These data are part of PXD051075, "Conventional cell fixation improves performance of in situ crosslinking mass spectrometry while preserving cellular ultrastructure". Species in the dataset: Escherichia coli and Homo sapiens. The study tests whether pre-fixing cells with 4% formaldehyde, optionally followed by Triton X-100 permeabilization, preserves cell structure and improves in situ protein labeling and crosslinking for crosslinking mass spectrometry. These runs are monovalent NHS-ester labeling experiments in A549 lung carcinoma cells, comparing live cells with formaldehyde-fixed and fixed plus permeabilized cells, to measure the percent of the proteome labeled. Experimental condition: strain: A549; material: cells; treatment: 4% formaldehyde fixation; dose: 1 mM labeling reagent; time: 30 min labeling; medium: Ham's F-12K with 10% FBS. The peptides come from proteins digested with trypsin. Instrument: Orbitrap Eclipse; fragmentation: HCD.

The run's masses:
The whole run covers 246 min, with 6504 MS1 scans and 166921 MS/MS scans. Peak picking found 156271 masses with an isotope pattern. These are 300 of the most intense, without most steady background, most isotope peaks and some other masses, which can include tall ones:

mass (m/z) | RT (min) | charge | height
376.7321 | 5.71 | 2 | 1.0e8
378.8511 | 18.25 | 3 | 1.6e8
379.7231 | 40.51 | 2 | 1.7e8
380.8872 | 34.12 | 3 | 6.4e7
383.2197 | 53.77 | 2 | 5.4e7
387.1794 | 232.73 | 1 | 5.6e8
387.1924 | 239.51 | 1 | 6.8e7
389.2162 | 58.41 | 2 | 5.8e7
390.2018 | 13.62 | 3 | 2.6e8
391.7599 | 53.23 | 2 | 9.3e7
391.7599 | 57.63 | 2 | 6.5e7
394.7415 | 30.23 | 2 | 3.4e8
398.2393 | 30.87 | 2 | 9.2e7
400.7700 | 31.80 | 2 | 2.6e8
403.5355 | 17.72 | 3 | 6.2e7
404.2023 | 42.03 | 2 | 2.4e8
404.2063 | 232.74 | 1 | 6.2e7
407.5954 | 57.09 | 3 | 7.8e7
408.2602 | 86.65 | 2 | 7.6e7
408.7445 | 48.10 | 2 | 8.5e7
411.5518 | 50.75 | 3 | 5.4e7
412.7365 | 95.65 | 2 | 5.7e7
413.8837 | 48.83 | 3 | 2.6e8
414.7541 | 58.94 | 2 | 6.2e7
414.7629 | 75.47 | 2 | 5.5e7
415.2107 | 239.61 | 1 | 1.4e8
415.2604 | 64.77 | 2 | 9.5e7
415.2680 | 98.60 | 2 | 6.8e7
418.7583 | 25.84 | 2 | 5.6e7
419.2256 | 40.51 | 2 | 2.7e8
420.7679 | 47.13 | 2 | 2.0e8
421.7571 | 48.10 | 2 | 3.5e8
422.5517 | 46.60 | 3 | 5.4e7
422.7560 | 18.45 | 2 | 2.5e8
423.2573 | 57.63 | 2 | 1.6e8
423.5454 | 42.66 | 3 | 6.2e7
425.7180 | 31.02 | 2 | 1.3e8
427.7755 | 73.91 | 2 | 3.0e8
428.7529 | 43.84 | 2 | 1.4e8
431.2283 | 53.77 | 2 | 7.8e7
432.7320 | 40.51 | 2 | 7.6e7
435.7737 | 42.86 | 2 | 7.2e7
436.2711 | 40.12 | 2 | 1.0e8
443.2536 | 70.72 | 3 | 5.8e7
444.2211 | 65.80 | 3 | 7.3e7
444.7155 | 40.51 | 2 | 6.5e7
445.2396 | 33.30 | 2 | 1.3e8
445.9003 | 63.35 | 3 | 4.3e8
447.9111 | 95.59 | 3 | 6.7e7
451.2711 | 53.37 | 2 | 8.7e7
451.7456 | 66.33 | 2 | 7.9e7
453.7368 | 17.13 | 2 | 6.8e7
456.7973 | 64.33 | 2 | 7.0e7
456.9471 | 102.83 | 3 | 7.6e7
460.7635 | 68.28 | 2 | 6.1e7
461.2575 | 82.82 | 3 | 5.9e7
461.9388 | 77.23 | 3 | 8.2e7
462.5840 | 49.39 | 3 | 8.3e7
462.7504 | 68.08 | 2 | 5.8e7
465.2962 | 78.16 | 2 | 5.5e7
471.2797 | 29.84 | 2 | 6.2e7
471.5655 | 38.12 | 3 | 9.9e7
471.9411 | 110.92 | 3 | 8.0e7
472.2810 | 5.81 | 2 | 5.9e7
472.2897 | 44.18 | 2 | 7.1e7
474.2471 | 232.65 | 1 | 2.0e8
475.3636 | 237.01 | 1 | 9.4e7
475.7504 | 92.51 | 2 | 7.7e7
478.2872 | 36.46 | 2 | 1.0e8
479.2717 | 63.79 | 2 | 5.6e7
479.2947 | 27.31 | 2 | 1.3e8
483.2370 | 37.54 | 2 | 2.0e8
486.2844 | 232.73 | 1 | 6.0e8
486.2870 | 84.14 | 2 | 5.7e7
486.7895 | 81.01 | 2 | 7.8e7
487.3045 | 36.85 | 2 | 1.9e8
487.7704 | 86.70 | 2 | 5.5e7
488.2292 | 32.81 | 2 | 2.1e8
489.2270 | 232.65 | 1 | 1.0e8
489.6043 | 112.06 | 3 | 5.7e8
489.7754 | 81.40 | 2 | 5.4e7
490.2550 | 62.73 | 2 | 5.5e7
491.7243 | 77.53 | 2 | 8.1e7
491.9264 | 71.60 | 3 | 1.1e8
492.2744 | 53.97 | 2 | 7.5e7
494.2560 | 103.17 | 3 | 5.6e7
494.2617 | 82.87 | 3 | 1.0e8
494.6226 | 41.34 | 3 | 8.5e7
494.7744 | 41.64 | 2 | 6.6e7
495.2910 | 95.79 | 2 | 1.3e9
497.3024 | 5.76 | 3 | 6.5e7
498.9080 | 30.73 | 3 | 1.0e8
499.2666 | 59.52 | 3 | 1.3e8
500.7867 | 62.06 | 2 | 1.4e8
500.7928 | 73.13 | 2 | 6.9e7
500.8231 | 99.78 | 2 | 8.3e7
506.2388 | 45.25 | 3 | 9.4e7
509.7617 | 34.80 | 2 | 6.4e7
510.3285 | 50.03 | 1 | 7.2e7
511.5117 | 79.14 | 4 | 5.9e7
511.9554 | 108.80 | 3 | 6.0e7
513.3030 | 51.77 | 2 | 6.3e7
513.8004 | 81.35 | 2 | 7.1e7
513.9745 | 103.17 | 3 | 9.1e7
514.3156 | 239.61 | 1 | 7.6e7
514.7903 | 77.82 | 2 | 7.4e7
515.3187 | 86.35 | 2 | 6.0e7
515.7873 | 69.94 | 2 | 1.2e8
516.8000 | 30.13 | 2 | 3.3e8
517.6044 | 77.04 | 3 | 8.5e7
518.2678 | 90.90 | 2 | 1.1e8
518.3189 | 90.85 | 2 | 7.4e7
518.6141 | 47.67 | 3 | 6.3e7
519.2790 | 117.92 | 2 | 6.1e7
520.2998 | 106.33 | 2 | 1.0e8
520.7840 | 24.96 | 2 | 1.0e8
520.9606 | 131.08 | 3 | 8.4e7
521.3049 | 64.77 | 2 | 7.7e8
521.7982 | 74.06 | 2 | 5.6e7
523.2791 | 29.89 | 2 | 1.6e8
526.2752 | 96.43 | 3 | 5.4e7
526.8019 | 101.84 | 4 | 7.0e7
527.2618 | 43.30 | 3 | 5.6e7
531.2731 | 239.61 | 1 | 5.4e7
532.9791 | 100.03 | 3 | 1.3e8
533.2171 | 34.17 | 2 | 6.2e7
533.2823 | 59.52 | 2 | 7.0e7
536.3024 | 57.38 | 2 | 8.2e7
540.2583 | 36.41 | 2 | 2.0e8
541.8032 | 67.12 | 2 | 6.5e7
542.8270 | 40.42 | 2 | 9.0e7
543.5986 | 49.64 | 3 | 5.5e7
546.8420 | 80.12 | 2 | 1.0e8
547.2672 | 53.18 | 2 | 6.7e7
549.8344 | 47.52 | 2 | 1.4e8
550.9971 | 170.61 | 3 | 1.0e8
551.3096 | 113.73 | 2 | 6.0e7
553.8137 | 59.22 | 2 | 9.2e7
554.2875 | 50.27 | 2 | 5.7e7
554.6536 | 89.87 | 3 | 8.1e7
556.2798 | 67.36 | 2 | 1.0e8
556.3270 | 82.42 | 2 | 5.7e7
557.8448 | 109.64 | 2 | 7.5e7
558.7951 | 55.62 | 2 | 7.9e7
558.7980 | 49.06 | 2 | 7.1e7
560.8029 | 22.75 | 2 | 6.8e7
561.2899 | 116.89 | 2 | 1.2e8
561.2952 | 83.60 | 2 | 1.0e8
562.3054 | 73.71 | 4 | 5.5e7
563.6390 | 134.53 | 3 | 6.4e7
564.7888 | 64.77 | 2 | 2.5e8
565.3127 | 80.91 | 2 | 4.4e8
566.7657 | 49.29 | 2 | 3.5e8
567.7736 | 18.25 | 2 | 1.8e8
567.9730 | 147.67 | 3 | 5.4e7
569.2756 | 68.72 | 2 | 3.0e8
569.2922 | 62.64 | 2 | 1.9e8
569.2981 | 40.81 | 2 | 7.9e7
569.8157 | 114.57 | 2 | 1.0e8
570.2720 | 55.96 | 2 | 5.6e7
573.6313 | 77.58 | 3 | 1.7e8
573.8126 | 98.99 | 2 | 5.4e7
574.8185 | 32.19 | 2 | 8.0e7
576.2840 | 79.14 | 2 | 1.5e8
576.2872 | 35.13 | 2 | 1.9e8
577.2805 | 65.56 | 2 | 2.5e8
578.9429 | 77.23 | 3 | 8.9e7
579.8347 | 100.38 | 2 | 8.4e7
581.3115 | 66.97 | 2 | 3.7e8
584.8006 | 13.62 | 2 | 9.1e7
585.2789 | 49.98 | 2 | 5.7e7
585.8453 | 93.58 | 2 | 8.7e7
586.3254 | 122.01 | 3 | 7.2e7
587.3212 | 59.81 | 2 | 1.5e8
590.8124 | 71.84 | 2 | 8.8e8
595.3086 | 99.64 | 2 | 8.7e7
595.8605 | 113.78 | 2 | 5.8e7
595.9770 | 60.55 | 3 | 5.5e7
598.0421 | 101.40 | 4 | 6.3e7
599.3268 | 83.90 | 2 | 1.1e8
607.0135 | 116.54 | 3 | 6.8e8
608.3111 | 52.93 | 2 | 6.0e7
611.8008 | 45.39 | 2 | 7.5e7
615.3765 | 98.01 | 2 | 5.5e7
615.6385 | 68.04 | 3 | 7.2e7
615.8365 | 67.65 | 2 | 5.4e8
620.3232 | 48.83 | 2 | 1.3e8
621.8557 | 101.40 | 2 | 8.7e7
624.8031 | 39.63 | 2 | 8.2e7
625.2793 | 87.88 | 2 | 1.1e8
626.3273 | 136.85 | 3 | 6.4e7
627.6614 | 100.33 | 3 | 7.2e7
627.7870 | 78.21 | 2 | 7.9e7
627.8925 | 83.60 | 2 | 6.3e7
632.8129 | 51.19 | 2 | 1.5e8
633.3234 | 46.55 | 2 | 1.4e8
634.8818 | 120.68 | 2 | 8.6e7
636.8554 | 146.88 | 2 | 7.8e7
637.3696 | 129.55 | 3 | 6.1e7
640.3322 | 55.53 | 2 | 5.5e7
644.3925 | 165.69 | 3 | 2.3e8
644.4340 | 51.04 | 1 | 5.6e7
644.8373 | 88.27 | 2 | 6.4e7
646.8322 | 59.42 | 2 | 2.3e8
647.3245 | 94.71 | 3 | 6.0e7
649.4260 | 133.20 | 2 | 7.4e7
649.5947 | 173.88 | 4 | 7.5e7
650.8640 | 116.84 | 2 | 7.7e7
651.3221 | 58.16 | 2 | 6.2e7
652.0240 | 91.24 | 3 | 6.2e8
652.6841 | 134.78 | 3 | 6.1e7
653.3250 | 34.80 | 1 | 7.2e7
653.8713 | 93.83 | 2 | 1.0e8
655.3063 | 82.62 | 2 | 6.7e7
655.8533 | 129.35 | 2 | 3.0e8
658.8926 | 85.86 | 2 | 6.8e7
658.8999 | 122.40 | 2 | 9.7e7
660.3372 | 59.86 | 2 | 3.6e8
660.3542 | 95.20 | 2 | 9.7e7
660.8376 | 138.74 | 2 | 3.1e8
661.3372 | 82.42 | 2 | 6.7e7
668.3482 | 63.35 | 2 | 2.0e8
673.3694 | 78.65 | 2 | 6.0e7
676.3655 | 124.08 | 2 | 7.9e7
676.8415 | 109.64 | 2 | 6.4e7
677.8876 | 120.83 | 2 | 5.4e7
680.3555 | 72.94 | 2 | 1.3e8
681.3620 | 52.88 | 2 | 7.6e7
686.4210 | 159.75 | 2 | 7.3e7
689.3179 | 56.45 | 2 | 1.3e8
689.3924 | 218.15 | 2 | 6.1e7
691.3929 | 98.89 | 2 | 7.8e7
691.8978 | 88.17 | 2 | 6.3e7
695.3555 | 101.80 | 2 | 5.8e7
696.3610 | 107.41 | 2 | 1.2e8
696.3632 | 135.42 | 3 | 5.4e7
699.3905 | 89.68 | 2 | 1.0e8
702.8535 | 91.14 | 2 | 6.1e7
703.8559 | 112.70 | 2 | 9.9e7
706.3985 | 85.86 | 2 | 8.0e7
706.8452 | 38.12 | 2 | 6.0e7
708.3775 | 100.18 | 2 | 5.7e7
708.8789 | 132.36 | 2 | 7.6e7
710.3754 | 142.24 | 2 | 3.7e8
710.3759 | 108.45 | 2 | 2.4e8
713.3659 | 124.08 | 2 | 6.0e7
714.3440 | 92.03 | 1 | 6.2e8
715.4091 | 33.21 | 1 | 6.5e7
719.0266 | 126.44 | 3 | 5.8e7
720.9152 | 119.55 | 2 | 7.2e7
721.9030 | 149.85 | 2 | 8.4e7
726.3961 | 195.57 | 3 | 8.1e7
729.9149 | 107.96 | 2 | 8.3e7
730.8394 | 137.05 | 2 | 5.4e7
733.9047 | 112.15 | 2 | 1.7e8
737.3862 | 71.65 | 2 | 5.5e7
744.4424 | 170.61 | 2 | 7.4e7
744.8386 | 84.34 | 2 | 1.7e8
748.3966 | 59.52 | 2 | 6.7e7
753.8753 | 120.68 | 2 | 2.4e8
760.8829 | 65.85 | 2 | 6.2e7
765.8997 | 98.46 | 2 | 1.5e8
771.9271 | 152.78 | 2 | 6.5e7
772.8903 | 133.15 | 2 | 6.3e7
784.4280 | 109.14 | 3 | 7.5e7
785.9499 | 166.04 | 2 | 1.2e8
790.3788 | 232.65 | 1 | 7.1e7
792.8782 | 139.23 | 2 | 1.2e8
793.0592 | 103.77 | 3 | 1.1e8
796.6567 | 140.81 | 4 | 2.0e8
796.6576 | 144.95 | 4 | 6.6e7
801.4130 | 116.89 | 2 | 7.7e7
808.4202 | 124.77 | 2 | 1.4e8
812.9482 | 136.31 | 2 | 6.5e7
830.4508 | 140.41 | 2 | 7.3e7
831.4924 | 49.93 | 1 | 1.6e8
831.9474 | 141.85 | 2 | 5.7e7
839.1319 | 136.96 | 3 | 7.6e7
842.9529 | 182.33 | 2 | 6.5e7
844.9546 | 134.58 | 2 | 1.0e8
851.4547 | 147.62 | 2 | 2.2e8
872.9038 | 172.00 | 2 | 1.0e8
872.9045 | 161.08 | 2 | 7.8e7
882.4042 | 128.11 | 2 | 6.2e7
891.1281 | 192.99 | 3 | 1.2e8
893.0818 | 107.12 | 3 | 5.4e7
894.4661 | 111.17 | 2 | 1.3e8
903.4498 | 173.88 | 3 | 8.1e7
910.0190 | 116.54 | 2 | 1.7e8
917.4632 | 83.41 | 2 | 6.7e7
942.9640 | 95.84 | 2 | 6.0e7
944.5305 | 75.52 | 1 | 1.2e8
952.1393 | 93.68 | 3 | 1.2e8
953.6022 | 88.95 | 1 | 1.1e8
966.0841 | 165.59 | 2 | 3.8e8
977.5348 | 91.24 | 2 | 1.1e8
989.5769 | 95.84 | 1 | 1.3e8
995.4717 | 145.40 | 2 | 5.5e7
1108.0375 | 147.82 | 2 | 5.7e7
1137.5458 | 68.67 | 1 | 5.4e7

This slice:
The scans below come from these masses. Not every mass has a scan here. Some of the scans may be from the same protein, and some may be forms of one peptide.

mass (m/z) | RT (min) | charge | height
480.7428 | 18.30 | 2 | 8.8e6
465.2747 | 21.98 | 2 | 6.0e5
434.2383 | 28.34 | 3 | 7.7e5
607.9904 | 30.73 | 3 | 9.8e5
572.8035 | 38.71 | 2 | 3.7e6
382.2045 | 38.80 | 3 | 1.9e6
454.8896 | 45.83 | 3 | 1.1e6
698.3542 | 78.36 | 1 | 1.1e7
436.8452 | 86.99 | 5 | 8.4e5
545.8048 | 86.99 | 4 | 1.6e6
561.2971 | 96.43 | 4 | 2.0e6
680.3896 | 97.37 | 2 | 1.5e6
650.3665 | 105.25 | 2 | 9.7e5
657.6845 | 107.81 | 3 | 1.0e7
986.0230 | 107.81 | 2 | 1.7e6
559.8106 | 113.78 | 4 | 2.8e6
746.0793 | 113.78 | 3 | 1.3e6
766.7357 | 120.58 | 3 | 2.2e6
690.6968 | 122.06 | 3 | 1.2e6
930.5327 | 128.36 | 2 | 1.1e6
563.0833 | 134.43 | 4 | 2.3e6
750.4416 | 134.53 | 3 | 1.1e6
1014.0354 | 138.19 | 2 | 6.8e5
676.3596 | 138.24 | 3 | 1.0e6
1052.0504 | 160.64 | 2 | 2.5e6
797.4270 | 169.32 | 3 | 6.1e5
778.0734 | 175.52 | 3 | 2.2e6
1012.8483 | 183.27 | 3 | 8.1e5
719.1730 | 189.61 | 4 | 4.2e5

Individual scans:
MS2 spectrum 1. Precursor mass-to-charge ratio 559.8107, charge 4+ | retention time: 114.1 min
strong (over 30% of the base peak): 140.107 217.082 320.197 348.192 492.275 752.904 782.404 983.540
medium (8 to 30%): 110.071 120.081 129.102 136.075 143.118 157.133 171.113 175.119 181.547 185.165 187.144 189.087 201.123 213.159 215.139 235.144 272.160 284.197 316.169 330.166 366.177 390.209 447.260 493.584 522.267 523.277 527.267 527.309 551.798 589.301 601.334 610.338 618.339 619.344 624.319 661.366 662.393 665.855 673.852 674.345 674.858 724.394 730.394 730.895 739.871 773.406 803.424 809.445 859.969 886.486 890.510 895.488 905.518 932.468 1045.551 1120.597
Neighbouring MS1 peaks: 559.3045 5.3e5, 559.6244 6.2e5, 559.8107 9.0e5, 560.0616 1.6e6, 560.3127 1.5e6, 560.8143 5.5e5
Ion assignments:
110.071	Imm-H
120.081	Imm-F
136.075	Imm-Y
143.118	VA-CO internal
157.133	a1
171.113	VA internal
175.119	y1
185.165	LV-CO internal
187.144	TL-CO internal
213.159	LV internal
215.139	TL internal
272.160	VAT internal
320.197	a2
348.192	b2
366.177	EVH internal
390.209	y3
447.260	b3
492.275	y8^2
527.267	y4
551.798	y9-H2O^2
601.334	b5-H2O
610.338	y10^2
618.339	b11-H2O^2
619.344	b5
665.855	y11-H2O^2
674.858	y11^2
724.394	y12^2
752.904	y13^2
773.406	y6
809.445	y14^2
859.969	y15^2
886.486	y7
895.488	y16^2
983.540	y8
1120.597	y9
Sequence: K[Propionyl]YVATLGVEVHPLVFHTNR
Posterior probability: 85%
Alternatives: none

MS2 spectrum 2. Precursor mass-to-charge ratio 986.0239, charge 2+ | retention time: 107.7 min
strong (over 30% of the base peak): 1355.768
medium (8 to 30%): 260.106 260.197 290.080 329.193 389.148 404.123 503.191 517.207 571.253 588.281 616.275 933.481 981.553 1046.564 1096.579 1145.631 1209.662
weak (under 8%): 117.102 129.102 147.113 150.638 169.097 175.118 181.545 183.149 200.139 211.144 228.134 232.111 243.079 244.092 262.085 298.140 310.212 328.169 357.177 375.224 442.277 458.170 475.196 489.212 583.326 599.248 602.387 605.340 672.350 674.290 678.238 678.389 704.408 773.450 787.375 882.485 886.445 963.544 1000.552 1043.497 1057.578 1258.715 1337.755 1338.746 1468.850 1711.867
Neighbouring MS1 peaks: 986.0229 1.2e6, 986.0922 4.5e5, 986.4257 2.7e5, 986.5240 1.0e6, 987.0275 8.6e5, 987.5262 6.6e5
Ion assignments:
129.102	y1-H2O
147.113	y1
183.149	IP-CO internal
200.139	NI-CO internal
211.144	IP internal
228.134	NI internal
232.111	a2
244.092	EN internal
260.106	b2
260.197	y2
290.080	C[Carbamidomethyl]E internal
310.212	PIV internal
357.177	ENI internal
375.224	y3
389.148	b3
404.123	C[Carbamidomethyl]EN internal
475.196	a4
503.191	b4
517.207	C[Carbamidomethyl]ENI internal
583.326	PIVLC[Carbamidomethyl] internal
588.281	a5
599.248	b5-NH3
602.387	y5
616.275	b5
678.389	y12^2
773.450	y7
933.481	y8
1046.564	y9
1145.631	y10
1258.715	y11
1337.755	y12-H2O
1338.746	y12-NH3
1355.768	y12
1468.850	y13
Sequence: VC[Carbamidomethyl]ENIPIVLC[Carbamidomethyl]GNKVDIK
Posterior probability: 99%
Alternatives: none
Probable second peptide in the scan: TC[Carbamidomethyl]ETGEPMEAESGDTSSEGPAQVYLPGR (3+, m/z 985.76): y1 175.118, b2 262.085, y3 329.193, y4 442.277, y5 605.340, b6 678.238, y6 704.408, y9 1000.552, y10 1057.578

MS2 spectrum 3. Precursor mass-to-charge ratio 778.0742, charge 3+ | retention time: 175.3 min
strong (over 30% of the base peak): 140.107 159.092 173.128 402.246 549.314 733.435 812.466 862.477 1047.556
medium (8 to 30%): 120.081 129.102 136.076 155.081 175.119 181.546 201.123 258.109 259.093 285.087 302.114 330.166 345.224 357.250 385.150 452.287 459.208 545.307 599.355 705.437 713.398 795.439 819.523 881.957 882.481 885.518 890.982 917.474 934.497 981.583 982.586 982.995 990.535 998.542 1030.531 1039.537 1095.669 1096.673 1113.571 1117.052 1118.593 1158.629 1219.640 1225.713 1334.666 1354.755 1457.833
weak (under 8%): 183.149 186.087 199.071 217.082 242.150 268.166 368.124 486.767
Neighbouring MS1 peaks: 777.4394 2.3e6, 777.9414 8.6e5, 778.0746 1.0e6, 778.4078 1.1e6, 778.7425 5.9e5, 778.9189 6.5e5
Ion assignments:
120.081	Imm-F
155.081	b2
159.092	Imm-W
175.119	y1
186.087	GQ internal
199.071	DT-H2O internal
217.082	DT internal
258.109	QE internal
268.166	b3
302.114	WD internal
345.224	y3
402.246	y4
452.287	b4
486.767	y8-H2O^2
545.307	K[Propionyl]FNV internal
549.314	y5
599.355	b5
713.398	b6
733.435	y6
795.439	b7-NH3
812.466	b7
862.477	y7
990.535	y8
998.542	b8
1030.531	y9-NH3
1047.556	y9
1113.571	b9
1118.593	y10
1219.640	y11
1334.666	y12
Sequence: GPIK[Propionyl]FNVWDTAGQEK[Propionyl]FGGLR
Posterior probability: 90%
Alternatives: none

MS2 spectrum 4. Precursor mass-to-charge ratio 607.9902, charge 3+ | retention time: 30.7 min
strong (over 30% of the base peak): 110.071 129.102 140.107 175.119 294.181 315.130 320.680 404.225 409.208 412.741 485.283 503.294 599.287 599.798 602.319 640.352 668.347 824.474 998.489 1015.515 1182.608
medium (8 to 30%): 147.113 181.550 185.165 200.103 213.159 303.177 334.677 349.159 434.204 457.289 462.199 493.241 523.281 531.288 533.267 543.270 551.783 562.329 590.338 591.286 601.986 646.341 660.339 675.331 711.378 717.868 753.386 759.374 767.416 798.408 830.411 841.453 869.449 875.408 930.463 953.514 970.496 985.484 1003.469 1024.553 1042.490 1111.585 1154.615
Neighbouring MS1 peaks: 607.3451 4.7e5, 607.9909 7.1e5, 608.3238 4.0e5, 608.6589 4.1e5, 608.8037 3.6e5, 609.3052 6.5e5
Ion assignments:
110.071	Imm-H
175.119	y1
303.177	y2
320.680	y5^2
404.225	y3
412.741	y6^2
457.289	a4
485.283	b4
503.294	y4
601.986	prec-H2O^3
602.319	prec-NH3^3
640.352	y5
660.339	b11^2
711.378	b6
798.408	b7
824.474	y6
841.453	a8
869.449	b8
953.514	y7
970.496	a9
998.489	b9
1024.553	y8
1111.585	y9
1154.615	a10
1182.608	b10
Sequence: RLSQPESAEK[Propionyl]HVTQR
Posterior probability: 90%
Alternatives: none

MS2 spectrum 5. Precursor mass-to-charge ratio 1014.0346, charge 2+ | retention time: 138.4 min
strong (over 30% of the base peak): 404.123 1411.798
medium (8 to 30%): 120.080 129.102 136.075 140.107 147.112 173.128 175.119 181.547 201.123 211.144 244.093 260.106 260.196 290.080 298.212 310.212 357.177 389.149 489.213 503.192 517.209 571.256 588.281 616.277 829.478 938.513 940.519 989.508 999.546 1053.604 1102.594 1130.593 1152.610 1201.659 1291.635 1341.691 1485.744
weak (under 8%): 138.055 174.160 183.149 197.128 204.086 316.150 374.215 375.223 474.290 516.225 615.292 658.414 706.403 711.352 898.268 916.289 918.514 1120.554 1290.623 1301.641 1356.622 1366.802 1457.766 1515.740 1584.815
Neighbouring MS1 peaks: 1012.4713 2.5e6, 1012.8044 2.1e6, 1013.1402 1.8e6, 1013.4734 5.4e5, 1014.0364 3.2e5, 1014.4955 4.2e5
Compared with scan 2, this peptide measures about 56.02 Da heavier. Recurring here: that scan's b2, b3, b4, b5, y1, y2 and y3. Moved by the same mass: scan 2's y5 to 658.414, y7 to 829.478, y8 to 989.508, y9 to 1102.594, y10 to 1201.659.
Ion assignments:
129.102	y1-H2O
147.112	y1
260.106	b2
260.196	y2
310.212	PIV internal
357.177	ENI internal
375.223	y3
389.149	b3
404.123	C[Carbamidomethyl]EN internal
474.290	y4
503.192	b4
516.225	C[Carbamidomethyl]GNK[Propionyl] internal
517.209	C[Carbamidomethyl]ENI internal
588.281	a5
616.277	b5
658.414	y5
706.403	y12^2
829.478	y7
989.508	y8
1102.594	y9
1201.659	y10
1411.798	y12
Sequence: VC[Carbamidomethyl]ENIPIVLC[Carbamidomethyl]GNK[Propionyl]VDIK
Posterior probability: 90%
Alternatives: none

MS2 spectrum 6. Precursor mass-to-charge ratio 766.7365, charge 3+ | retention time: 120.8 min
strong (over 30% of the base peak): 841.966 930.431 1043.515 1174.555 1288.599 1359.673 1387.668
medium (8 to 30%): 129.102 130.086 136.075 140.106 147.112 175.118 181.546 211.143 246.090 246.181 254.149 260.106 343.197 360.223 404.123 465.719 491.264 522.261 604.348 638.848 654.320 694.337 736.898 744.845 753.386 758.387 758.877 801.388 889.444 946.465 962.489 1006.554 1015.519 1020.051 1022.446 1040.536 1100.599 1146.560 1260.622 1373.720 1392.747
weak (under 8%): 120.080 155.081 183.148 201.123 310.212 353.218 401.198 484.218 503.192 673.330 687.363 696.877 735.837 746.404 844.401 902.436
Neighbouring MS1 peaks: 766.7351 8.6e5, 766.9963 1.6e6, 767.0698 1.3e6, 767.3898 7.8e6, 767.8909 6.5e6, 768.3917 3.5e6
Ion assignments:
175.118	y1
260.106	b2
503.192	b4
687.363	y11^2
736.898	y12^2
841.966	y14^2
1020.051	y17^2
1100.599	y9
1373.720	y11
Sequence: VC[Carbamidomethyl]ENIPIVLC[Carbamidomethyl]GNKVDIK[Propionyl]DR
Posterior probability: 25%
Alternatives: VC[Carbamidomethyl]ENIPIVLC[Carbamidomethyl]GNK[Propionyl]VDIKDR, 10%
Positional isomers that this scan does not fully resolve.

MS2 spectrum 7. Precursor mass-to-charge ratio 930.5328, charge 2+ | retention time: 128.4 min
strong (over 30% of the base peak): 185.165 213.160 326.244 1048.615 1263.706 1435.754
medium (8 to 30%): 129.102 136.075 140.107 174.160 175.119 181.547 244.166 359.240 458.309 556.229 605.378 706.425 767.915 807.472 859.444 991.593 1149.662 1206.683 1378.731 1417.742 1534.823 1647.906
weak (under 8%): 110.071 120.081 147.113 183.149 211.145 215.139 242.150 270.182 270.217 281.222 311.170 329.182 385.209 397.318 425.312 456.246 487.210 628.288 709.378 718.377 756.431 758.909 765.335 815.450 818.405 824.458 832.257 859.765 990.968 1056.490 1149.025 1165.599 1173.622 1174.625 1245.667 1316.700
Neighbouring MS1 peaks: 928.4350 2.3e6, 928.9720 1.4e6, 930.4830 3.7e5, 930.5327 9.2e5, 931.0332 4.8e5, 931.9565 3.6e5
Ion assignments:
120.081	Imm-F
175.119	y1
185.165	a2
213.160	b2
242.150	GK[Propionyl] internal
270.182	LVG internal
326.244	b3
359.240	y2
385.209	LVGD internal
397.318	a4
425.312	b4
458.309	y3
605.378	y4
706.425	y5
709.378	y13-H2O^2
718.377	y13^2
758.909	y14-H2O^2
767.915	y14^2
807.472	y6
815.450	y15-H2O^2
824.458	y15^2
991.593	y7
1048.615	y8
1149.662	y9
1206.683	y10
1263.706	y11
1378.731	y12
1417.742	y13-H2O
1435.754	y13
1534.823	y14
1647.906	y15
Sequence: LVLVGDGGTGK[Propionyl]TTFVK[Propionyl]R
Posterior probability: 90%
Alternatives: none

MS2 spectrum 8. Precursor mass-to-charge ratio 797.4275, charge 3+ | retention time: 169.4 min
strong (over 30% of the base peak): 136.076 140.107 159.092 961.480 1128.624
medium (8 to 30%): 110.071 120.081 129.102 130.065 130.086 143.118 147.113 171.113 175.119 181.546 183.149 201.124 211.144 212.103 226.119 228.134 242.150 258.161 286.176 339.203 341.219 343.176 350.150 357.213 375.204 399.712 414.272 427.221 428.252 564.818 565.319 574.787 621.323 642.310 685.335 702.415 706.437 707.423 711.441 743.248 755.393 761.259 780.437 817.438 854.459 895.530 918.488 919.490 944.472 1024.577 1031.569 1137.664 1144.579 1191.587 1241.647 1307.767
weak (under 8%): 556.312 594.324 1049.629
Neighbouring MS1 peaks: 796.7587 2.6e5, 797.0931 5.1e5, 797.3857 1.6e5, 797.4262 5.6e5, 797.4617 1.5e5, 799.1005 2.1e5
Ion assignments:
129.102	y1-H2O
130.086	y1-NH3
136.076	Imm-Y
147.113	y1
159.092	Imm-W
183.149	LP-CO internal
211.144	LP internal
228.134	VQ internal
242.150	QI internal
286.176	b2
339.203	b3-H2O
341.219	QIV internal
350.150	YW internal
357.213	b3
399.712	b7^2
427.221	PLTD internal
428.252	b4
564.818	y10^2
565.319	y10^2+i
642.310	PLTDSQ internal
685.335	b6
702.415	y6
817.438	y7
918.488	y8
919.490	y8+i
961.480	b8
1031.569	y9
1128.624	y10
Sequence: TK[Propionyl]AAPC[Carbamidomethyl]IYWLPLTDSQIVQK via the M+2 peak
Posterior probability: 90%
Alternatives: none

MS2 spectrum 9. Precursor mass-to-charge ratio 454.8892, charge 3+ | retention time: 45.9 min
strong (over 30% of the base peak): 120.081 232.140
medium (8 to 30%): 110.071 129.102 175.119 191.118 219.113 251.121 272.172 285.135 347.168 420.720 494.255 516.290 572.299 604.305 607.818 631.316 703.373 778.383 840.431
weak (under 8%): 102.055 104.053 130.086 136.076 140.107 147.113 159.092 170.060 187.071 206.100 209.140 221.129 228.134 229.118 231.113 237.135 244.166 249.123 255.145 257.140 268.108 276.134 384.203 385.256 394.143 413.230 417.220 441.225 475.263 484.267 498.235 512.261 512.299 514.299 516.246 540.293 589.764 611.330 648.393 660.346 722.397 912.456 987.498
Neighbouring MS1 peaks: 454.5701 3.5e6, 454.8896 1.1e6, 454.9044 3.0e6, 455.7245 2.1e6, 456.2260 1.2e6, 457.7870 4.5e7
Ion assignments:
102.055	a1
120.081	Imm-F
175.119	y1
249.123	a2
255.145	y2-NH3
272.172	y2
385.256	y3
514.299	y4
516.246	b4-H2O
Sequence: EFKEEGEEIPR
Posterior probability: 90%
Alternatives: none
Probable second peptide in the scan: MFDVGGQR (2+, m/z 455.22): b3 394.143, y4 417.220, y5 516.290, y6 631.316, y7 778.383

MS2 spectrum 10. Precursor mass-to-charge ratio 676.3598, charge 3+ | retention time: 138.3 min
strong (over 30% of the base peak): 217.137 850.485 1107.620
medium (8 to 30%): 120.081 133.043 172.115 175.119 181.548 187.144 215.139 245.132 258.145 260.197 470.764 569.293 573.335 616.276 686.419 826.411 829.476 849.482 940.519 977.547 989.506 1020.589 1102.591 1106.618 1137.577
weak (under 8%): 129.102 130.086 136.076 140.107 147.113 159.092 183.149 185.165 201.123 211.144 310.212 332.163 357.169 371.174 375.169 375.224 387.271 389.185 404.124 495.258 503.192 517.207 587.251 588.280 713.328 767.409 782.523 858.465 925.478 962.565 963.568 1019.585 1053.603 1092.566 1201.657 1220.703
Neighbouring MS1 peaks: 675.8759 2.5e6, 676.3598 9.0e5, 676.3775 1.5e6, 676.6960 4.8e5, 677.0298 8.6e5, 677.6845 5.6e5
The same neutral mass as scan 5, at another charge and at about the same time. The peaks in common include scan 5's b5, y1, y2, y3, y7, y8, y9 and y10.
Ion assignments:
129.102	y1-H2O
130.086	y1-NH3
133.043	Imm-C(cam)
147.113	y1
260.197	y2
375.224	y3
495.258	y8^2
503.192	b4
588.280	a5
616.276	b5
713.328	b6
826.411	b7
829.476	y7
925.478	b8
989.506	y8
1102.591	y9
1201.657	y10
Sequence: VC[Carbamidomethyl]ENIPIVLC[Carbamidomethyl]GNK[Propionyl]VDIK
Posterior probability: 90%
Alternatives: none

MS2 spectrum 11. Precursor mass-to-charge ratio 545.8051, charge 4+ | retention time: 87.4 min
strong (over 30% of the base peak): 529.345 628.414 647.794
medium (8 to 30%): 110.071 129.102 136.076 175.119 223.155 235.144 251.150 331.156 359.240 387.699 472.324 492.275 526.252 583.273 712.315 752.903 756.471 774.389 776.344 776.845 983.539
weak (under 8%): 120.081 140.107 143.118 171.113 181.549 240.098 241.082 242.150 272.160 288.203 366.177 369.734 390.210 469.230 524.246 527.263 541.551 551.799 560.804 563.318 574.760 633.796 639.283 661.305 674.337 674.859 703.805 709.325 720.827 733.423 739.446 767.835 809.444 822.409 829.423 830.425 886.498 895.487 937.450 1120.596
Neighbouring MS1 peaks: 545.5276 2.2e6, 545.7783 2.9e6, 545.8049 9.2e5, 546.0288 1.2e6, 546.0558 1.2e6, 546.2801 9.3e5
Relative to scan 1, this peptide measures about 56.02 Da lighter. The peaks in common include scan 1's y4, y8, y8^2, y9, y11^2, y13^2, y14^2 and y16^2. Shifted by that mass: scan 1's b5 to 563.318.
Ion assignments:
110.071	Imm-H
120.081	Imm-F
136.076	Imm-Y
175.119	y1
272.160	VAT internal
390.210	y3
492.275	y8^2
527.263	y4
541.551	prec-NH3^4
551.799	y9-H2O^2
560.804	y9^2
563.318	b5
674.337	y5
674.859	y11^2
733.423	b7
752.903	y13^2
809.444	y14^2
895.487	y16^2
983.539	y8
1120.596	y9
Sequence: KYVATLGVEVHPLVFHTNR
Posterior probability: 99%
Alternatives: none
Probable second peptide in the scan: HIDSAHLYNNEEQVGLAIR (4+, m/z 545.53): b2 251.150, y2 288.203, y3 359.240, b3 366.177, y4 472.324, b5 524.246, y5 529.345, y6 628.414, b6 661.305, y7 756.471, b7 774.389, b8 937.450

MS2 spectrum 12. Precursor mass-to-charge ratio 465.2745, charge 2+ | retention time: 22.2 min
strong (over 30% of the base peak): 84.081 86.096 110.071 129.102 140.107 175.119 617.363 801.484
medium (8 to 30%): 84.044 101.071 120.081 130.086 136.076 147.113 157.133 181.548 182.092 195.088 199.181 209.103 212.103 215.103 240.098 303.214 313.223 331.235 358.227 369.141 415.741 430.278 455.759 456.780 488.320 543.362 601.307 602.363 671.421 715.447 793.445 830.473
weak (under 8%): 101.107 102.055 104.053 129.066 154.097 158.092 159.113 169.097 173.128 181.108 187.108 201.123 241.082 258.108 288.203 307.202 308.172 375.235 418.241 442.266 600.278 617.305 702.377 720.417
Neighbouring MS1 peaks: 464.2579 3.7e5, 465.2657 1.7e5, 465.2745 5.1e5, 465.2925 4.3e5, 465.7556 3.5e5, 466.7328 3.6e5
Ion assignments:
84.081	Imm-K-NH3
86.096	Imm-L/I
101.107	Imm-K
129.102	y1-H2O
130.086	y1-NH3
147.113	y1
187.108	a2
215.103	b2
303.214	y2
358.227	y5^2
415.741	y6^2
418.241	y3
602.363	y4
715.447	y5
830.473	y6
Sequence: VDIK[Propionyl]DRK
Posterior probability: 90%
Alternatives: none

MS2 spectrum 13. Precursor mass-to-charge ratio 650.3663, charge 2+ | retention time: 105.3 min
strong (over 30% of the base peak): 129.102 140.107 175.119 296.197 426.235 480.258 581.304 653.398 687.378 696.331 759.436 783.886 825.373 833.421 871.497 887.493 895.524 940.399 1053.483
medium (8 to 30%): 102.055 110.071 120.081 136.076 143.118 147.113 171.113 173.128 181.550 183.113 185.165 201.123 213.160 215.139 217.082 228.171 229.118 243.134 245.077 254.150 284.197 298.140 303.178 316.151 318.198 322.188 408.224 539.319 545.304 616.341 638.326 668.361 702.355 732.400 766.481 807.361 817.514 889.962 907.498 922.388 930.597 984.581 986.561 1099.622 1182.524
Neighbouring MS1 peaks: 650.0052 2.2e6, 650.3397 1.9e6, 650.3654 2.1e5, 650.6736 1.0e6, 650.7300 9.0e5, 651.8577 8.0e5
Ion assignments:
102.055	Imm-E
173.128	a2
175.119	y1
183.113	b2-H2O
201.123	b2
298.140	b3-H2O
303.178	y2
316.151	b3
545.304	y4
616.341	y5
687.378	y6
871.497	y7
984.581	y8
Sequence: VTDLK[Propionyl]AALEQR
Posterior probability: 90%
Alternatives: none

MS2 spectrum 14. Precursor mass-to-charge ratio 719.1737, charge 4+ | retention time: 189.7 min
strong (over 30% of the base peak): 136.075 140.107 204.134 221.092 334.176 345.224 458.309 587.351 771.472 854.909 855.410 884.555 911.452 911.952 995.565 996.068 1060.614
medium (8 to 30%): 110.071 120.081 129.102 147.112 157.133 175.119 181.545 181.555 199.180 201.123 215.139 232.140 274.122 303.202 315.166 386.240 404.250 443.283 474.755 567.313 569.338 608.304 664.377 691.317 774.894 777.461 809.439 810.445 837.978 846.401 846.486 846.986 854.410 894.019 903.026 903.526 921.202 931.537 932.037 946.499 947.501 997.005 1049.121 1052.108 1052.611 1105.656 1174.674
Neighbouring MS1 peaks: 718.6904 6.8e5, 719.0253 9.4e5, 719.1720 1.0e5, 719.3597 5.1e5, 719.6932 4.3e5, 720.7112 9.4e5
Ion assignments:
110.071	Imm-H
120.081	Imm-F
175.119	y1
201.123	b2
232.140	y2
315.166	b3
345.224	y3
386.240	y6^2
458.309	y4
569.338	y5-H2O
587.351	y5
664.377	b6
771.472	y6
777.461	b7
846.486	b15^2
846.986	b15^2+i
884.555	y7
894.019	b16-H2O^2
903.026	b16^2
903.526	b16^2+i
931.537	b17^2
932.037	b17^2+i
995.565	b18^2
996.068	b18^2+i
1049.121	y18^2
1052.108	b19^2
1052.611	y9-NH3
1105.656	y19^2
Sequence: ISNIVHISNLVRPFTLGQLK[Propionyl]ELLGR
Posterior probability: 90%
Alternatives: none

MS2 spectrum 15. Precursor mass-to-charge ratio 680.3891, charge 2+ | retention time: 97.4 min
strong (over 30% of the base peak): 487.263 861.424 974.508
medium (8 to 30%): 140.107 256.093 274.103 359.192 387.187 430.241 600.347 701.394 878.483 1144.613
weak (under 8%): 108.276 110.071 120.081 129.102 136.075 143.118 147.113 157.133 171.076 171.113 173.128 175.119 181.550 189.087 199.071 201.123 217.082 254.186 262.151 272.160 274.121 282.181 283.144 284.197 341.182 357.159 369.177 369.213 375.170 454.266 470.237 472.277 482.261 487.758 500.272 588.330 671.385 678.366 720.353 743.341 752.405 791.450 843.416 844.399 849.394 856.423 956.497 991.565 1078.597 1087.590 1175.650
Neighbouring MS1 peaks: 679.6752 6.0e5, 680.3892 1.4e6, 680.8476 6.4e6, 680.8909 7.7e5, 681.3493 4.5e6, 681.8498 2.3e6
Ion assignments:
129.102	y1-H2O
147.113	y1
157.133	a1
254.186	a2
282.181	b2
369.213	b3
588.330	y11^2
671.385	prec-H2O^2
678.366	y6
791.450	y7
878.483	y8
991.565	y9
1078.597	y10
1175.650	y11
Sequence: K[Propionyl]PSISITTESLK
Posterior probability: 40%
Alternatives: none

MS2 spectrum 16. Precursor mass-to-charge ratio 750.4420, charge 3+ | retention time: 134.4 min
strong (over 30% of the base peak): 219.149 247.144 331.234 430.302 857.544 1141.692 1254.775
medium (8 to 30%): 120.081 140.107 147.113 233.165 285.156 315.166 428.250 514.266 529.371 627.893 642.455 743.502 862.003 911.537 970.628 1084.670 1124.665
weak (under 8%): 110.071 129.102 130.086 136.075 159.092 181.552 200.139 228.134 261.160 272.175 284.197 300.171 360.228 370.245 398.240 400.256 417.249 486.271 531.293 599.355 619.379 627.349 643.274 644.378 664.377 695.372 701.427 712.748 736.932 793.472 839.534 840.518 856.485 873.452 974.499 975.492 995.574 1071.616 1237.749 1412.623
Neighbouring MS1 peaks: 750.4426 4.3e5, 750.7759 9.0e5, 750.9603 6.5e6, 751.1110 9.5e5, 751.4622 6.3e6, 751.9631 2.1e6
Against scan 14, the neutral mass is about 624.36 Da lighter. Recurring here: that scan's b3 and b6. Moved by the same mass, divided by the ion's charge: scan 14's y6 to 147.113 (y1 here), y18^2 to 736.932 (y13^2 here), y19^2 to 793.472 (y14^2 here).
Ion assignments:
110.071	Imm-H
120.081	Imm-F
129.102	y1-H2O
130.086	y1-NH3
147.113	y1
315.166	b3
370.245	y3-H2O
400.256	a4
428.250	b4
664.377	b6
712.748	y19^3
736.932	y13^2
793.472	y14^2
862.003	y15^2
911.537	y16^2
Sequence: ISNIVHISNLVRPFTLGQLK
Posterior probability: 90%
Alternatives: none

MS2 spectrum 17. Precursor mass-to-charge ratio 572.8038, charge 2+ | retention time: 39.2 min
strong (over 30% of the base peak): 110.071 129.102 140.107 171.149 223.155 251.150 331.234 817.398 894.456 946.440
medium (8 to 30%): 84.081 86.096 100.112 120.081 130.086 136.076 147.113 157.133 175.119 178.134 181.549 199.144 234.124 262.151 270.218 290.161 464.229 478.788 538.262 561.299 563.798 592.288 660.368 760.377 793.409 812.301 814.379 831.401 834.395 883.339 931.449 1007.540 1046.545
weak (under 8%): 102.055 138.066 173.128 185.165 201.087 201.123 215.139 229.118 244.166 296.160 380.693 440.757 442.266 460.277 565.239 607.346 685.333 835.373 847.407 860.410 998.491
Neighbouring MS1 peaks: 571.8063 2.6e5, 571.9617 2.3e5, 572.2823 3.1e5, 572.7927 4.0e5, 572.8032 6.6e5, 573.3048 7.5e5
Ion assignments:
84.081	Imm-K-NH3
86.096	Imm-L/I
102.055	Imm-E
110.071	Imm-H
120.081	Imm-F
129.102	y1-H2O
130.086	y1-NH3
147.113	y1
215.139	LT internal
223.155	a2
251.150	b2
331.234	y2
442.266	y3-H2O
460.277	y3
538.262	b5
563.798	prec-H2O^2
607.346	y4
685.333	b6
793.409	y6
814.379	b7
894.456	y7
998.491	b8
1007.540	y8
Sequence: HLTGEFEK[Propionyl]K
Posterior probability: 90%
Alternatives: none

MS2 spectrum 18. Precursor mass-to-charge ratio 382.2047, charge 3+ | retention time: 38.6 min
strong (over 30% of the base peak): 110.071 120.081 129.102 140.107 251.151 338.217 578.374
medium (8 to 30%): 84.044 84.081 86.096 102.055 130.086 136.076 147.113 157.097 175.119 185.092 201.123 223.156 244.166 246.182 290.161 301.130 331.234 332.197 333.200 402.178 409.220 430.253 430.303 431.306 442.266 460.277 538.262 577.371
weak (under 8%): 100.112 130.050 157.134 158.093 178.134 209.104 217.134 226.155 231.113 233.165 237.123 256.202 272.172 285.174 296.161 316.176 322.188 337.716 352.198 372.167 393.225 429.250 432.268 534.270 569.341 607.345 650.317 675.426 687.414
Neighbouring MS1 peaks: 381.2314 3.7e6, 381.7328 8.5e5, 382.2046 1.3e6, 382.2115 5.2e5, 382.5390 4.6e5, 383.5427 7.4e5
Same neutral mass as scan 17, in a different charge state. The peaks in common include scan 17's b2, b5, y1, y2, y3 and y4.
Ion assignments:
84.044	Imm-E-H2O
84.081	Imm-K-NH3
86.096	Imm-L/I
102.055	Imm-E
110.071	Imm-H
120.081	Imm-F
129.102	y1-H2O
130.086	y1-NH3
147.113	y1
223.156	a2
251.151	b2
331.234	y2
352.198	b3
409.220	b4
442.266	y3-H2O
460.277	y3
538.262	b5
607.345	y4
Sequence: HLTGEFEK[Propionyl]K
Posterior probability: 90%
Alternatives: none

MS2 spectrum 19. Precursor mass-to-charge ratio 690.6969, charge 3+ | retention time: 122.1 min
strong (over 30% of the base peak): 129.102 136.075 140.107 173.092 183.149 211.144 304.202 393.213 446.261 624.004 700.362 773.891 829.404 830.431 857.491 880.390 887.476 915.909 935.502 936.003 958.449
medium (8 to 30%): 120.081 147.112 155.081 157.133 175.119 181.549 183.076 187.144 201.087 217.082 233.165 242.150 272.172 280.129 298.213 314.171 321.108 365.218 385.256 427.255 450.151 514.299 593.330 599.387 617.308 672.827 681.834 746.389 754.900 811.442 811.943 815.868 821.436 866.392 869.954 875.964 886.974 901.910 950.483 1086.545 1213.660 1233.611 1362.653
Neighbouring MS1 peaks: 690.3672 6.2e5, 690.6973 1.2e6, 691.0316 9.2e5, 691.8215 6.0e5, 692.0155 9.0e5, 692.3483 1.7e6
Compared with scan 9, the neutral mass is about 707.42 Da heavier. Shared peaks include scan 9's y1, y2, y3 and y4.
Ion assignments:
120.081	Imm-F
173.092	a2
175.119	y1
183.076	b2-H2O
201.087	b2
272.172	y2
280.129	b3-H2O
385.256	y3
393.213	b4-H2O
427.255	LK[Propionyl]E internal
514.299	y4
617.308	y10^2
624.004	y15^3
672.827	y11-H2O^2
681.834	y11^2
700.362	y6
773.891	y12^2
829.404	y7
830.431	y13^2
886.974	y14^2
887.476	y14^2+i
935.502	y15^2
936.003	y15^2+i
958.449	y8
1086.545	y9
1233.611	y10
1362.653	y11
Sequence: EAPILK[Propionyl]EFKEEGEEIPR
Posterior probability: 90%
Alternatives: none

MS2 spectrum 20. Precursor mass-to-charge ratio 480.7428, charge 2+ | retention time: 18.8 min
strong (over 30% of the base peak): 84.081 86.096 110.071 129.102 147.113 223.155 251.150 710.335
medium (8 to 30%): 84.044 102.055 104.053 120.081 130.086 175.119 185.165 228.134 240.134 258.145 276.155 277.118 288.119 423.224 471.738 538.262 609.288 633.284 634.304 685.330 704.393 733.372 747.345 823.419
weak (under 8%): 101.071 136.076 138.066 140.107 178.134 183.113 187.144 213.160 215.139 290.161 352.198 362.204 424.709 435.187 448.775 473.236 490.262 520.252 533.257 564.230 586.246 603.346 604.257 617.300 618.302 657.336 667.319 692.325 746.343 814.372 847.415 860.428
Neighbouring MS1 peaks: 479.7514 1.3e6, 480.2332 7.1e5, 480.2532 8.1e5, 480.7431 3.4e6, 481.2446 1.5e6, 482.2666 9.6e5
Relative to scan 18, the neutral mass is about 184.12 Da lighter. Recurring here: that scan's b2, b3, b5 and y1. Shifted by that mass: that scan's y3 to 276.155 (y2 here), y4 to 423.224 (y3 here).
Ion assignments:
84.044	Imm-E-H2O
84.081	Imm-K-NH3
86.096	Imm-L/I
102.055	Imm-E
110.071	Imm-H
120.081	Imm-F
129.102	y1-H2O
130.086	y1-NH3
147.113	y1
187.144	LT-CO internal
215.139	LT internal
223.155	a2
251.150	b2
258.145	y2-H2O
276.155	y2
277.118	EF internal
288.119	TGE internal
352.198	b3
423.224	y3
435.187	TGEF internal
471.738	prec-H2O^2
520.252	b5-H2O
538.262	b5
609.288	y5
657.336	a6
667.319	b6-H2O
685.330	b6
692.325	y6-H2O
710.335	y6
814.372	b7
823.419	y7
Sequence: HLTGEFEK
Posterior probability: 99%
Alternatives: none
Probable second peptide in the scan: KGTDDSMTLQSQK (3+, m/z 480.23): y3 362.204, y4 490.262, y5 603.346, b6 604.257, y6 704.393

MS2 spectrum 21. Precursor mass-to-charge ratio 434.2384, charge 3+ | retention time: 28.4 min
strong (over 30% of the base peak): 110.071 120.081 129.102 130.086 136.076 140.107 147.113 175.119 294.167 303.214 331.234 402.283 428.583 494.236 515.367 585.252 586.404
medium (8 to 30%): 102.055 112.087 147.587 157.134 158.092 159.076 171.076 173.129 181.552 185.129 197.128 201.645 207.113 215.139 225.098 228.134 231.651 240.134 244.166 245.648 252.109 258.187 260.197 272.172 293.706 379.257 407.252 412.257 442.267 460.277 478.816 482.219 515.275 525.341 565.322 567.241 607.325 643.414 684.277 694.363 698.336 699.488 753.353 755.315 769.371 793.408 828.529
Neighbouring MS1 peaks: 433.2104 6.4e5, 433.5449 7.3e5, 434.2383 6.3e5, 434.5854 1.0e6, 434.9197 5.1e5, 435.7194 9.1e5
Compared with scan 17, this peptide measures about 156.10 Da heavier. Shared peaks include scan 17's y1, y2, y3 and y6. Moved by the same mass: that scan's b2 to 407.252 (b3 here), b5 to 694.363 (b6 here).
Ion assignments:
102.055	Imm-E
110.071	Imm-H
112.087	Imm-R-NH3
120.081	Imm-F
129.102	y1-H2O
130.086	y1-NH3
147.113	y1
147.587	b2^2
245.648	b4-H2O^2
294.167	b2
331.234	y2
379.257	a3
407.252	b3
442.267	y3-H2O
460.277	y3
565.322	b5
694.363	b6
793.408	y6
Sequence: RHLTGEFEK[Propionyl]K
Posterior probability: 90%
Alternatives: none

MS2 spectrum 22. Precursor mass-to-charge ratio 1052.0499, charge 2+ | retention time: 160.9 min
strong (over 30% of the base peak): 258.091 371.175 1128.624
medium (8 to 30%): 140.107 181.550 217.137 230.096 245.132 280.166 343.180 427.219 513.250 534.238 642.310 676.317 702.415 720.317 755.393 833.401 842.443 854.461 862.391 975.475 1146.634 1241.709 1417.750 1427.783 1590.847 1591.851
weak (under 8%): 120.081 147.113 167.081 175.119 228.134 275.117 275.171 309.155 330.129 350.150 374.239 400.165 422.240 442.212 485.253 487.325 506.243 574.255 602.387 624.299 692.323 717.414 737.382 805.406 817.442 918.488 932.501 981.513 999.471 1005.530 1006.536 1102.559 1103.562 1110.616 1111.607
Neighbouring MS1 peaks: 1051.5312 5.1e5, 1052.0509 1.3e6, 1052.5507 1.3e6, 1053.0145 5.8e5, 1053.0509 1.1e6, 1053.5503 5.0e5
Ion assignments:
147.113	y1
275.171	y2
371.175	PC[Carbamidomethyl]I internal
374.239	y3
400.165	b4
427.219	PLTD internal
442.212	APC[Carbamidomethyl]I internal
485.253	a5
487.325	y4
513.250	b5
534.238	PC[Carbamidomethyl]IY internal
642.310	PLTDSQ internal
676.317	b6
702.415	y6
720.317	PC[Carbamidomethyl]IYW internal
817.442	y7
833.401	PC[Carbamidomethyl]IYWL internal
862.391	b7
918.488	y8
975.475	b8
1110.616	y10-H2O
1111.607	y10-NH3
1128.624	y10
1241.709	y11
1427.783	y12
1590.847	y13
1591.851	y13+i
Sequence: AAPC[Carbamidomethyl]IYWLPLTDSQIVQK
Posterior probability: 99%
Alternatives: none

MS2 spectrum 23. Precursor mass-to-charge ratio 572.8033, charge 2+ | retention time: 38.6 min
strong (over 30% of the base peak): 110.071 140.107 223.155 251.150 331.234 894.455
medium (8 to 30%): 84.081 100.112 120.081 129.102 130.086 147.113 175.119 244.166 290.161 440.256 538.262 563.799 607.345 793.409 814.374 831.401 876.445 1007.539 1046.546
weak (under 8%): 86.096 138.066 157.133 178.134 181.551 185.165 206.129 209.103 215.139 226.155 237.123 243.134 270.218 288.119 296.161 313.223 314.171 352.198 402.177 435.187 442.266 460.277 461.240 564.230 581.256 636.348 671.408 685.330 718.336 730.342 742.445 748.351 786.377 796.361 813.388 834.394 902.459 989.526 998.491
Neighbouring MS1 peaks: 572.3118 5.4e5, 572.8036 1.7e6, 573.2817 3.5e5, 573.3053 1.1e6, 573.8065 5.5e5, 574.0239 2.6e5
Same neutral mass as scan 18, in a different charge state and at about the same time. Recurring here: scan 18's b2, b3, b5, y1, y2, y3 and y4.
Ion assignments:
84.081	Imm-K-NH3
86.096	Imm-L/I
110.071	Imm-H
120.081	Imm-F
129.102	y1-H2O
130.086	y1-NH3
147.113	y1
215.139	LT internal
223.155	a2
251.150	b2
288.119	TGE internal
296.161	EK[Propionyl]-H2O internal
313.223	y2-H2O
314.171	EK[Propionyl] internal
331.234	y2
352.198	b3
435.187	TGEF internal
442.266	y3-H2O
460.277	y3
461.240	FEK[Propionyl] internal
538.262	b5
563.799	prec-H2O^2
607.345	y4
685.330	b6
786.377	a7
793.409	y6
796.361	b7-H2O
814.374	b7
876.445	y7-H2O
894.455	y7
989.526	y8-H2O
998.491	b8
1007.539	y8
Sequence: HLTGEFEK[Propionyl]K
Posterior probability: 90%
Alternatives: none

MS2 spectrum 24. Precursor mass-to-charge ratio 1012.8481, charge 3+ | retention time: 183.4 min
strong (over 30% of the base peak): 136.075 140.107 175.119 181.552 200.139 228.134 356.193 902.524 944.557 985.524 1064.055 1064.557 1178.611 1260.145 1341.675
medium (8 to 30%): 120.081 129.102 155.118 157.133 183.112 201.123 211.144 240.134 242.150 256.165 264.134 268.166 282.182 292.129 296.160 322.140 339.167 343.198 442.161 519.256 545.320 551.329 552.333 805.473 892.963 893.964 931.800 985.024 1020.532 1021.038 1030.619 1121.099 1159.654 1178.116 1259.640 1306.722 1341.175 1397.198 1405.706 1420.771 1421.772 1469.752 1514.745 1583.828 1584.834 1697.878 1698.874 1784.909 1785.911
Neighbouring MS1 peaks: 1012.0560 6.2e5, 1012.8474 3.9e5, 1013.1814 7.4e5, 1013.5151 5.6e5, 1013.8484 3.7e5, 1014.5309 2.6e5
Ion assignments:
120.081	Imm-F
136.075	Imm-Y
175.119	y1
183.112	IS-H2O internal
200.139	a2
201.123	IS internal
228.134	b2
242.150	LQ internal
256.165	AK[Propionyl] internal
264.134	QY-CO internal
292.129	QY internal
339.167	b3-NH3
343.198	SAK[Propionyl] internal
356.193	b3
442.161	YYD internal
519.256	b4
545.320	y4
805.473	y6
892.963	y14^2
902.524	y7
985.024	y15^2
1020.532	y16^2
1030.619	y8
1064.055	y17^2
1064.557	y17^2+i
1159.654	y9
1178.116	y19^2
1259.640	y20^2
1306.722	y10
1341.175	y21^2
1341.675	y21^2+i
1420.771	y11
1421.772	y11+i
1583.828	y12
1584.834	y12+i
1697.878	y13
1698.874	y13+i
1784.909	y14
1785.911	y14+i
Sequence: NLQYYDISAK[Propionyl]SNYNFEKPFLWLAR
Posterior probability: 90%
Alternatives: none

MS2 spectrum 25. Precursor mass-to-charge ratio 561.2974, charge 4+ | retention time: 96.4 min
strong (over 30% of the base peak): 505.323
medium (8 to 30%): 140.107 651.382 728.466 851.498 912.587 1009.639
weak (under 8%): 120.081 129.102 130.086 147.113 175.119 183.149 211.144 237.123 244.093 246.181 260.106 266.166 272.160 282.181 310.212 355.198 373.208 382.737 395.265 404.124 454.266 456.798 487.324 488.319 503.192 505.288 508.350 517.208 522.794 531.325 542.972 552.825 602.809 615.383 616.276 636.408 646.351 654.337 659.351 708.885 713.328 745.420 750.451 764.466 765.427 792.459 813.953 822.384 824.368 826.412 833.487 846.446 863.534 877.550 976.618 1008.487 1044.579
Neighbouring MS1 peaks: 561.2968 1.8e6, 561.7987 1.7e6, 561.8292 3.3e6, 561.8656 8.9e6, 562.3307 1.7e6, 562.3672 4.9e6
Relative to scan 2, this peptide measures about 271.13 Da heavier. Recurring here: scan 2's b2, b4 and b5. Moved by the same mass, divided by the ion's charge: that scan's y2 to 531.325 (y4 here), y3 to 646.351 (y5 here), y7 to 1044.579 (y9 here), y12^2 to 813.953 (y14^2 here).
Ion assignments:
175.119	y1
260.106	b2
266.166	y4^2
503.192	b4
522.794	y9^2
531.325	y4
542.972	y14^3
602.809	y10^2
616.276	b5
646.351	y5
659.351	y11^2
708.885	y12^2
713.328	b6
745.420	y6
765.427	y13^2
813.953	y14^2
826.412	b7
1044.579	y9
Sequence: VC[Carbamidomethyl]ENIPIVLC[Carbamidomethyl]GNKVDIKDR
Posterior probability: 99%
Alternatives: none

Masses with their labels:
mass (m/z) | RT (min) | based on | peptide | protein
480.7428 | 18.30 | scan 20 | HLTGEFEK | RAN
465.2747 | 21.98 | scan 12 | VDIK[Propionyl]DRK | RAN
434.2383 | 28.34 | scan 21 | RHLTGEFEK[Propionyl]K | RAN
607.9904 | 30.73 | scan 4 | RLSQPESAEK[Propionyl]HVTQR | ACIN1
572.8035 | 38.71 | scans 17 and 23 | HLTGEFEK[Propionyl]K | RAN
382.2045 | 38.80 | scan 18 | HLTGEFEK[Propionyl]K | RAN
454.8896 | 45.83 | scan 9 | EFKEEGEEIPR | ACIN1
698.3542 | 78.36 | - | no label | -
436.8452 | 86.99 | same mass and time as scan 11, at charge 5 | KYVATLGVEVHPLVFHTNR | RAN
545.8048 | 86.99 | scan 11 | KYVATLGVEVHPLVFHTNR | RAN
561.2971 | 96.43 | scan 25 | VC[Carbamidomethyl]ENIPIVLC[Carbamidomethyl]GNKVDIKDR | RAN
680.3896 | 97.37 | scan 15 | K[Propionyl]PSISITTESLK (only a guess) | ACIN1, if the peptide is right
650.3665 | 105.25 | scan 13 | VTDLK[Propionyl]AALEQR | ACIN1
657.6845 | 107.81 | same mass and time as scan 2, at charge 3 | VC[Carbamidomethyl]ENIPIVLC[Carbamidomethyl]GNKVDIK | RAN
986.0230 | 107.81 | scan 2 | VC[Carbamidomethyl]ENIPIVLC[Carbamidomethyl]GNKVDIK | RAN
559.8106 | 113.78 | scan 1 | K[Propionyl]YVATLGVEVHPLVFHTNR | RAN
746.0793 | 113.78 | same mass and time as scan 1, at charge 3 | K[Propionyl]YVATLGVEVHPLVFHTNR | RAN
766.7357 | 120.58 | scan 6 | VC[Carbamidomethyl]ENIPIVLC[Carbamidomethyl]GNKVDIK[Propionyl]DR (only a guess) | RAN, if the peptide is right
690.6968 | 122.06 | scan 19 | EAPILK[Propionyl]EFKEEGEEIPR | ACIN1
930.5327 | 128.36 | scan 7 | LVLVGDGGTGK[Propionyl]TTFVK[Propionyl]R | RAN
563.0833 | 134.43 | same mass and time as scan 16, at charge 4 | ISNIVHISNLVRPFTLGQLK | ACIN1
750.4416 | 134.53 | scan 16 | ISNIVHISNLVRPFTLGQLK | ACIN1
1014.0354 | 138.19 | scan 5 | VC[Carbamidomethyl]ENIPIVLC[Carbamidomethyl]GNK[Propionyl]VDIK | RAN
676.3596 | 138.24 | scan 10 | VC[Carbamidomethyl]ENIPIVLC[Carbamidomethyl]GNK[Propionyl]VDIK | RAN
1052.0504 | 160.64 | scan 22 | AAPC[Carbamidomethyl]IYWLPLTDSQIVQK | ACIN1
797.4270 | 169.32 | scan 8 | TK[Propionyl]AAPC[Carbamidomethyl]IYWLPLTDSQIVQK via the M+2 peak | ACIN1
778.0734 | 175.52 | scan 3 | GPIK[Propionyl]FNVWDTAGQEK[Propionyl]FGGLR | RAN
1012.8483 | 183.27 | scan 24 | NLQYYDISAK[Propionyl]SNYNFEKPFLWLAR | RAN
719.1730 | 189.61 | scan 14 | ISNIVHISNLVRPFTLGQLK[Propionyl]ELLGR | ACIN1

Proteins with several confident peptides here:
- Scans 1, 2, 3, 5, 7, 10, 11, 12, 17, 18, 20, 21, 23, 24 and 25: 10 peptides of GTP-binding nuclear protein Ran (RAN, P62826). These scans cover residues 13-76, 111-130 and 143-166 of its 216 residues. Scan 6 may belong here too.
- Scans 4, 8, 9, 13, 14, 16, 19 and 22: 8 peptides of Apoptotic chromatin condensation inducer in the nucleus (ACIN1, Q9UKV3). These scans cover residues 77-87, 297-313, 708-722, 1010-1034 and 1218-1237 of its 1341 residues. Scan 15 may belong here too.